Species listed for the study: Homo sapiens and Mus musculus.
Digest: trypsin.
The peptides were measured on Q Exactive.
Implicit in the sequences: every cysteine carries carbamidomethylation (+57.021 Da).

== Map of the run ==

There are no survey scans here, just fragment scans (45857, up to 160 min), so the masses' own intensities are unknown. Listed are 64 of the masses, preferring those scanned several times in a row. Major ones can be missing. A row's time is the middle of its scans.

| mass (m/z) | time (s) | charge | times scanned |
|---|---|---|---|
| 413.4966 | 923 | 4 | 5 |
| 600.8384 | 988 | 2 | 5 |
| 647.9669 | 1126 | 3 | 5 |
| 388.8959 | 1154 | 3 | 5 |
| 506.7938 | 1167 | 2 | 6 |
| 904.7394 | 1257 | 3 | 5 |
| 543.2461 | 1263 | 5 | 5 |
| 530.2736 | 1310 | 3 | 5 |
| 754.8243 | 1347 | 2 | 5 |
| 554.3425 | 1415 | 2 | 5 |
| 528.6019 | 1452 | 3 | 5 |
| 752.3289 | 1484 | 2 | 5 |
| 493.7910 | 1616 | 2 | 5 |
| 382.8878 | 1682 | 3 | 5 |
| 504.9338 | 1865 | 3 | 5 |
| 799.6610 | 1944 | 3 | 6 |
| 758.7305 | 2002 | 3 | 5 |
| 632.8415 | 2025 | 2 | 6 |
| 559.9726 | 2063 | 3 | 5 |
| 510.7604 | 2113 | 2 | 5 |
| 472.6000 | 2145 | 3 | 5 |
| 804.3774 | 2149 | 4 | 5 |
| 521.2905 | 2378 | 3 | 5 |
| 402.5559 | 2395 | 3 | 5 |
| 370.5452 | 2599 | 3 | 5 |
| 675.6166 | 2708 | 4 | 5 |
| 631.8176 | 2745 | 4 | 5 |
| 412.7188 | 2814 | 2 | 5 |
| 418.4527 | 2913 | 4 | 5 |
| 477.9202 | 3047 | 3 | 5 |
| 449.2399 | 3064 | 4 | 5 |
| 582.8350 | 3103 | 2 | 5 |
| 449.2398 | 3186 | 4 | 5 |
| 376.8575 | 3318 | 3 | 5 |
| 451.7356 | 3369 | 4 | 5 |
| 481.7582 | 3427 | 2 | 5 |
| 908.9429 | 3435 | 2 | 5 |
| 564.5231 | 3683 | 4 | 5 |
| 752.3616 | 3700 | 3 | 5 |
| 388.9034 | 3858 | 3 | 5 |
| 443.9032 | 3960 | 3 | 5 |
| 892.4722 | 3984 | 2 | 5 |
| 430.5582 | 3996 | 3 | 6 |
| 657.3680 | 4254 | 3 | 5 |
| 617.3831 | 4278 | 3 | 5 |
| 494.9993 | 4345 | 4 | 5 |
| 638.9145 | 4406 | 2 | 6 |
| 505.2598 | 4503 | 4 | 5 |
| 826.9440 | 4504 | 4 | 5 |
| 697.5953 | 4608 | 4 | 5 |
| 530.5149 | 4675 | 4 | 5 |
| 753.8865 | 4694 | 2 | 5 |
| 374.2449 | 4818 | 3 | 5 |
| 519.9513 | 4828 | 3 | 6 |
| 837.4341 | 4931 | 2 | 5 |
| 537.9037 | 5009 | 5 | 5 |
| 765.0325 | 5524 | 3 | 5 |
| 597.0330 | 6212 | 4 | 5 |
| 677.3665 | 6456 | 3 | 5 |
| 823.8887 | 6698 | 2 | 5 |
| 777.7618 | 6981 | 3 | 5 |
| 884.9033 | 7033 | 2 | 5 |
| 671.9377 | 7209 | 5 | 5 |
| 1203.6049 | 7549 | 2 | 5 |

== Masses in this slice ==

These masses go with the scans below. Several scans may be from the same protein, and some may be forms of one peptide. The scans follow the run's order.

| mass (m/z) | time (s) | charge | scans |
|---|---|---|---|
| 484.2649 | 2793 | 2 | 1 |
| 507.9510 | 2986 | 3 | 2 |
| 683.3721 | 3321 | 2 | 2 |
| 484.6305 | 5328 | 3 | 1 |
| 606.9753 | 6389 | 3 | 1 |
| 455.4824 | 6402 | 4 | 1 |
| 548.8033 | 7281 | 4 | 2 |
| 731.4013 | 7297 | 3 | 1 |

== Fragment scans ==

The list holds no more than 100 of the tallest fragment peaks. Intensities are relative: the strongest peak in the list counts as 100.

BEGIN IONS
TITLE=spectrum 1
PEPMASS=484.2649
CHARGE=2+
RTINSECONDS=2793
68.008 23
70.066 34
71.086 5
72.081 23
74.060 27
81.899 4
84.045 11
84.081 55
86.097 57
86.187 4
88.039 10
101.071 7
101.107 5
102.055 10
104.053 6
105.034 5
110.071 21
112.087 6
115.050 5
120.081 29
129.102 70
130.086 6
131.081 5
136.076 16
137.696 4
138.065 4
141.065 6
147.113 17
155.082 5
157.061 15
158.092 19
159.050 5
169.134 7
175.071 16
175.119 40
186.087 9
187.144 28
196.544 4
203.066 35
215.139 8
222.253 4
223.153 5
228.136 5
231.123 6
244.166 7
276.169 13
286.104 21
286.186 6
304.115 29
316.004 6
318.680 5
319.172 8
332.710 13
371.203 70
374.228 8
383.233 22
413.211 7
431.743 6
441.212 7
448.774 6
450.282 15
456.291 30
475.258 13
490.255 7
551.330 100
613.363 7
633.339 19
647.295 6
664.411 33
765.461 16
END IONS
Fragment assignments:
y1 +R	175.12
y3 +FK	450.28
y4 +T	551.33
y4 2+	276.17
y5 +I	664.41
y5 2+	332.71
y6 +T	765.46
y6 2+	383.23
b2 +SD	203.07
b3 +T	304.12
y1-NH3	158.09
y2-NH3	286.19
y6-H2O 2+	374.23
y7-H2O 2+	431.74
b3-H2O	286.10
a2	175.07
prec-H2O 2+	475.26
internal TI-CO	187.14
internal TI	215.14
immonium T	74.06
immonium K-NH3	84.08
immonium L/I	86.10
immonium D	88.04
immonium K	101.11
immonium R-NH3	112.09
immonium F	120.08
Putative peptide: SDTITFKR (secure, 99%)
From: Carnitine O-palmitoyltransferase 2, mitochondrial (CPT2, P23786)

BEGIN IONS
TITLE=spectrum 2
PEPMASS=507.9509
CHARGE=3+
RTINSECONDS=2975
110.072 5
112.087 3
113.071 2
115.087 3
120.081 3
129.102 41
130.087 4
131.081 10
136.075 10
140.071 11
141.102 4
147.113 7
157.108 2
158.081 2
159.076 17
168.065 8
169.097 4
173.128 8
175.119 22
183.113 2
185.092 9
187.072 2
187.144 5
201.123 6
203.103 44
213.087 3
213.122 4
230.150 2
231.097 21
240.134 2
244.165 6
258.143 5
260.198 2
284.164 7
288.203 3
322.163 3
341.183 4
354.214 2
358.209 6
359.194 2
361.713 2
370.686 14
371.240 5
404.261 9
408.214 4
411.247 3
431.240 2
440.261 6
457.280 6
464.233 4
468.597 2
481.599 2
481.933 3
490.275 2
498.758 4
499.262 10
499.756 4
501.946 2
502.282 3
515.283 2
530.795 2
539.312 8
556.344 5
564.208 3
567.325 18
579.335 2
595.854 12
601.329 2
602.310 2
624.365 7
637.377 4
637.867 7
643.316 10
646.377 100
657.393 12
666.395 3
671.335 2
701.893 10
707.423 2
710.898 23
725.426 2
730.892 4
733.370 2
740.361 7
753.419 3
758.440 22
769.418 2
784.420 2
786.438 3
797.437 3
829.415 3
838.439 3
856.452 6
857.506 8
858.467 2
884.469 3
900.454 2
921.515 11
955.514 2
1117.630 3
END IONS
Fragment assignments:
y1 +R	175.12
y3 +TK	404.26
y4 +Y	567.33
y4 2+	284.16
y5 +V	666.40
y6 +S	753.42
y8 +PA	921.52
y9 2+ +R	539.31
y10 2+ +I	595.85
y11 2+ +T	646.38
y12 2+ +E	710.90
b2 +TE	231.10
b5 +TIR	601.33
b7 +PA	769.42
b8 +S	856.45
b9 +V	955.51
y1-H2O	157.11
y9-NH3 2+	530.80
y11-H2O 2+	637.38
y11-NH3 2+	637.87
y12-H2O 2+	701.89
b2-H2O	213.09
b6-NH3 2+	341.18
b8-H2O	838.44
a2	203.10
prec-H2O 3+	501.95
internal AS-CO	131.08
internal PA-CO	141.10
internal AS	159.08
internal PA	169.10
internal TK	230.15
internal ASV-H2O	240.13
internal ASV	258.14
internal TIR	371.24
immonium R-NH3	112.09
immonium Y	136.08
prec-H2O 3+ isotope	502.28
Putative peptide: TETIRPASVYTKR (secure, 99%)
From: Carnitine O-palmitoyltransferase 2, mitochondrial (CPT2, P23786)

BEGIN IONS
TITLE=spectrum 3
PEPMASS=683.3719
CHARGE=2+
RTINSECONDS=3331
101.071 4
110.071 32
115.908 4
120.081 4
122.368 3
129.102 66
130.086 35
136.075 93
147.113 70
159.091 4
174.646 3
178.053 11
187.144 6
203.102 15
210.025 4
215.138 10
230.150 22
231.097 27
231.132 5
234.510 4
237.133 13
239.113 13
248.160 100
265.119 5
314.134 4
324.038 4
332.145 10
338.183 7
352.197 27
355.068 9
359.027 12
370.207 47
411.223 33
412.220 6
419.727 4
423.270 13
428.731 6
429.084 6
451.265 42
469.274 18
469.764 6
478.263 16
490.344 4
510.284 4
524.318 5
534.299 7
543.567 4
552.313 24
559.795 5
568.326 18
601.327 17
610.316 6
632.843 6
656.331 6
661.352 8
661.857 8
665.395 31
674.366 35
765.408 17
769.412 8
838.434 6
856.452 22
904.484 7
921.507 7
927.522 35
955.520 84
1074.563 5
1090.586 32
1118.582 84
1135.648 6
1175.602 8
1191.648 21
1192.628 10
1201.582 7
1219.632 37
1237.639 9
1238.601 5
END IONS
Compared with scan 2, this peptide measures about 156.10 Da lighter. Shared peaks include that scan's b2, b5, b7, b8 and b9. Shifted by that mass, divided by the ion's charge: that scan's y3 to 248.16 (y2 here), y4 to 411.22 (y3 here), y5 to 510.28 (y4 here), y8 to 765.41 (y7 here), y11 2+ to 568.33 (y10 2+ here).
Fragment assignments:
y1 +K	147.11
y2 +T	248.16
y3 +Y	411.22
y4 +V	510.28
y7 +PAS	765.41
y8 +R	921.51
y10 +TI	1135.65
y10 2+	568.33
y11 2+ +E	632.84
b2 +TE	231.10
b3 +T	332.15
b5 +IR	601.33
b7 +PA	769.41
b8 +S	856.45
b8 2+	428.73
b9 +V	955.52
b9 2+	478.26
b10 +Y	1118.58
b10 2+	559.80
b11 +T	1219.63
b11 2+	610.32
y1-H2O	129.10
y1-NH3	130.09
y2-H2O	230.15
y2-NH3	231.13
y8-NH3	904.48
b3-H2O	314.13
b8-H2O	838.43
b8-H2O 2+	419.73
a2	203.10
a9	927.52
a10	1090.59
prec-H2O 2+	674.37
internal TI-CO	187.14
internal TI	215.14
internal YT	265.12
immonium Y	136.08
Putative peptide: TETIRPASVYTK (secure, 99%)
From: Carnitine O-palmitoyltransferase 2, mitochondrial (CPT2, P23786)

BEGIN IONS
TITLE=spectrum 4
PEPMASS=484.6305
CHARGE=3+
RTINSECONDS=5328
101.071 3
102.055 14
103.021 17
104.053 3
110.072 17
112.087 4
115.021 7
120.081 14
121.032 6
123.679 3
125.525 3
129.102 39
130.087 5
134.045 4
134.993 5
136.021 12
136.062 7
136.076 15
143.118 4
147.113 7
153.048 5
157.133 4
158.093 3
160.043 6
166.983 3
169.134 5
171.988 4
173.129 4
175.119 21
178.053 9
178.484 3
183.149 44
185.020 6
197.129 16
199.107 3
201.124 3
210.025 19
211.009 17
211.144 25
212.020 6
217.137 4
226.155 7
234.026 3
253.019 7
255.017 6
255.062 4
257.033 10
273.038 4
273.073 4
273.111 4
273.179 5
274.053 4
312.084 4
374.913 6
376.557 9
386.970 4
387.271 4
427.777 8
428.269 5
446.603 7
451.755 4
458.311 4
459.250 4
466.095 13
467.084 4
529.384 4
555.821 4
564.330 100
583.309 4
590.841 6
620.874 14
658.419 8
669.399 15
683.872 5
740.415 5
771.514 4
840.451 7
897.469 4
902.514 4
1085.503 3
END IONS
Fragment assignments:
y1 +R	175.12
y4 2+ +TIR	273.18
y7 2+ +LED	451.76
y9 2+ +PK	564.33
y9 3+	376.56
y10 2+ +I	620.87
y11 2+ +P	669.40
y11 3+	446.60
b2 +LP	211.14
y1-NH3	158.09
y9-NH3 2+	555.82
a2	183.15
internal PKLED	583.31
immonium E	102.06
immonium R-NH3	112.09
Putative peptide: LPIPKLEDTIRR via the M+1 peak (secure, 99%)
From: Carnitine O-palmitoyltransferase 2, mitochondrial (CPT2, P23786)

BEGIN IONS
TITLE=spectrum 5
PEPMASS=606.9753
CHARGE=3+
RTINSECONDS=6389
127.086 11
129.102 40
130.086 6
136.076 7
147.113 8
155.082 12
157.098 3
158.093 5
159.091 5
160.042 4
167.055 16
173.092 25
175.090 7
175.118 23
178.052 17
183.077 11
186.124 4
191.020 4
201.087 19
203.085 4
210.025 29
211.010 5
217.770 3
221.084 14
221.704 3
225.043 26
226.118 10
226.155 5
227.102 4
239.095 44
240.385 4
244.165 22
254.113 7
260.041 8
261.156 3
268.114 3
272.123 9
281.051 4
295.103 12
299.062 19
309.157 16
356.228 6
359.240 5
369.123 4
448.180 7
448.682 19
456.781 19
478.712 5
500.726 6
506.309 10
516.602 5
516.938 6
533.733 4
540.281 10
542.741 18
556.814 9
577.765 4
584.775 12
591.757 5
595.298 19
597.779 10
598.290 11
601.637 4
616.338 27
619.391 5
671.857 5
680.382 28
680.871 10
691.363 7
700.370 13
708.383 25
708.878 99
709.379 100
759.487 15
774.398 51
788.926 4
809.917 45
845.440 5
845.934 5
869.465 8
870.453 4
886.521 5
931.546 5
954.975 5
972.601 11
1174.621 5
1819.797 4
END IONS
Fragment assignments:
y1 +R	175.12
y3 +AL	359.24
y4 +F	506.31
y5 +L	619.39
y7 2+ +RH	456.78
y10 2+ +GFD	616.34
y12 2+ +GQ	708.88
y13 2+ +M	774.40
y13 3+	516.60
y14 2+ +A	809.92
y14 3+	540.28
y15 2+ +A	845.44
b2 +EA	201.09
b3 +A	272.12
y1-NH3	158.09
y11-NH3 2+	671.86
y12-NH3 2+	700.37
b2-H2O	183.08
b3-H2O	254.11
b11-H2O 2+	591.76
a2	173.09
internal QGFD	448.18
y13 3+ isotope	516.94
y12 2+ isotope	709.38
y15 2+ isotope	845.93
Putative peptide: EAAMGQGFDRHLFALR (secure, 99%)
From: Carnitine O-palmitoyltransferase 2, mitochondrial (CPT2, P23786)

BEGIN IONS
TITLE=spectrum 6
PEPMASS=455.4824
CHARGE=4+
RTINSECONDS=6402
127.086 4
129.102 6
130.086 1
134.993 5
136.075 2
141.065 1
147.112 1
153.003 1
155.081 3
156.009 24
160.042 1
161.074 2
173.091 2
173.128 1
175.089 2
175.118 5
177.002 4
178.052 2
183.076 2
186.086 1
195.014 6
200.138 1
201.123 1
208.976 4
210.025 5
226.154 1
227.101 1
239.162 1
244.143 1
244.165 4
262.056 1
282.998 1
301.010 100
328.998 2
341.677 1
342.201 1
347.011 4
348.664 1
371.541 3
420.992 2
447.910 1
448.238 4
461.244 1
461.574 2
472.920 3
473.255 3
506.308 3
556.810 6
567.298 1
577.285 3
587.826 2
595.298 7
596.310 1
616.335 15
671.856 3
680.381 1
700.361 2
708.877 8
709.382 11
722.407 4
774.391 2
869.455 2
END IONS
Same neutral mass as scan 5, in a different charge state and at about the same time. Shared peaks include scan 5's y1, y4, y10 2+, y12 2+ and y13 2+.
Fragment assignments:
y1 +R	175.12
y4 +FAL	506.31
y9 2+	587.83
y10 2+ +G	616.34
y12 2+ +GQ	708.88
y12 3+	472.92
y13 2+ +M	774.39
y11-NH3 2+	671.86
y12-NH3 2+	700.36
b2-H2O	183.08
a2	173.09
y12 3+ isotope	473.26
y12 2+ isotope	709.38
Putative peptide: EAAMGQGFDRHLFALR (probable, 90%)
From: Carnitine O-palmitoyltransferase 2, mitochondrial (CPT2, P23786)

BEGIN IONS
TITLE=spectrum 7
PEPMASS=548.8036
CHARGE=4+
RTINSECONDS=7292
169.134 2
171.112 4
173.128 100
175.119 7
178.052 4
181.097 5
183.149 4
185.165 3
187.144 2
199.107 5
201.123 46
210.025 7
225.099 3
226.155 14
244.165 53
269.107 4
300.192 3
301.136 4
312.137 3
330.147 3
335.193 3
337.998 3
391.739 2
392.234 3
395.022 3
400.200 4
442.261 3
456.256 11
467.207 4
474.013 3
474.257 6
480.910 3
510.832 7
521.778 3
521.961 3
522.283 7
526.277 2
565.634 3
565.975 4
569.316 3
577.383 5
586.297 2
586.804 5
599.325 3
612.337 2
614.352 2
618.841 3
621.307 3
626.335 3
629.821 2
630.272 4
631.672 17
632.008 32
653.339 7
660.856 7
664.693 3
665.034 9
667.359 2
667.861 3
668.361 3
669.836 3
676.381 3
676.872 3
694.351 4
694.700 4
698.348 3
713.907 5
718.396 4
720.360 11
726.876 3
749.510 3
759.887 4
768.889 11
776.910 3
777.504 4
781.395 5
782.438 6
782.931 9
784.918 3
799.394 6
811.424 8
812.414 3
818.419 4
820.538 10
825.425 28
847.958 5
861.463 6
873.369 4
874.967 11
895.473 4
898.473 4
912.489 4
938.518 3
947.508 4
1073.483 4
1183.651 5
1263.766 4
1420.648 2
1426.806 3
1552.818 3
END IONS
Fragment assignments:
y2 +PK	244.17
y7	820.54
y9 2+ +SL	510.83
y12 +YQD	1426.81
y12 2+	713.91
y13 2+ +H	782.44
y13 3+	521.96
y14 2+ +M	847.96
y14 3+	565.63
y15 2+ +T	898.47
y15 3+	599.33
y16 3+ +P	631.67
y17 3+ +V	664.69
b2 +SI	201.12
b3 +V	300.19
y2-H2O	226.16
a2	173.13
internal PTM-H2O	312.14
internal PTM	330.15
internal PTMH	467.21
internal PRLPI	577.38
internal PTMHY	630.27
y16 3+ isotope	632.01
Putative peptide: SIVPTMHYQDSLPRLPIPK (secure, 99%)
From: Carnitine O-palmitoyltransferase 2, mitochondrial (CPT2, P23786)

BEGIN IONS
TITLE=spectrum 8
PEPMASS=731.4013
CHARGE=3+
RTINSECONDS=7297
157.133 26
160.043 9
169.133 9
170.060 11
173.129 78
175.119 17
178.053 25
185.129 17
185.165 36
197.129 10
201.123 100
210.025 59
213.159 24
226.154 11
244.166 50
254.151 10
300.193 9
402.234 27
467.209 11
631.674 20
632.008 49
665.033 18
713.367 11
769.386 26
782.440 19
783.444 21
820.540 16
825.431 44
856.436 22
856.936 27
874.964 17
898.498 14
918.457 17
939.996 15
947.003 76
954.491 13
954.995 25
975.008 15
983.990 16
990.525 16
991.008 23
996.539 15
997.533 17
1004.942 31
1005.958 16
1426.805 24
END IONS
Same neutral mass as scan 7, at another charge and at about the same time. Shared peaks include that scan's b2, b3, y2, y7, y12, y13 2+ and y16 3+.
Fragment assignments:
y2 +PK	244.17
y7	820.54
y12	1426.81
y13 2+ +H	782.44
y16 2+ +PTM	947.00
y16 3+	631.67
y17 2+ +V	996.54
b2 +SI	201.12
b3 +V	300.19
b17 2+	975.01
y2-H2O	226.15
a2	173.13
internal PTMH	467.21
Putative peptide: SIVPTMHYQDSLPRLPIPK (probable, 90%)
From: Carnitine O-palmitoyltransferase 2, mitochondrial (CPT2, P23786)

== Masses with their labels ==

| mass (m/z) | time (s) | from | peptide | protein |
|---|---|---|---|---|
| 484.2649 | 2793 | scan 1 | SDTITFKR | CPT2 |
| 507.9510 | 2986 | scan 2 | TETIRPASVYTKR | CPT2 |
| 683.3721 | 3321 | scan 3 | TETIRPASVYTK | CPT2 |
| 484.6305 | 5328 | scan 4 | LPIPKLEDTIRR via the M+1 peak | CPT2 |
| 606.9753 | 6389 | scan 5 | EAAMGQGFDRHLFALR | CPT2 |
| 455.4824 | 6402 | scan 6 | EAAMGQGFDRHLFALR | CPT2 |
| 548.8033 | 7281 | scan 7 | SIVPTMHYQDSLPRLPIPK | CPT2 |
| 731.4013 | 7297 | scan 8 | SIVPTMHYQDSLPRLPIPK | CPT2 |

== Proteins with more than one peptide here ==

- Scans 1, 2, 3, 4, 5, 6, 7 and 8: 6 peptides of Carnitine O-palmitoyltransferase 2, mitochondrial (CPT2, P23786). These scans cover residues 38-63, 183-190, 499-511 and 545-560 of its 658 residues.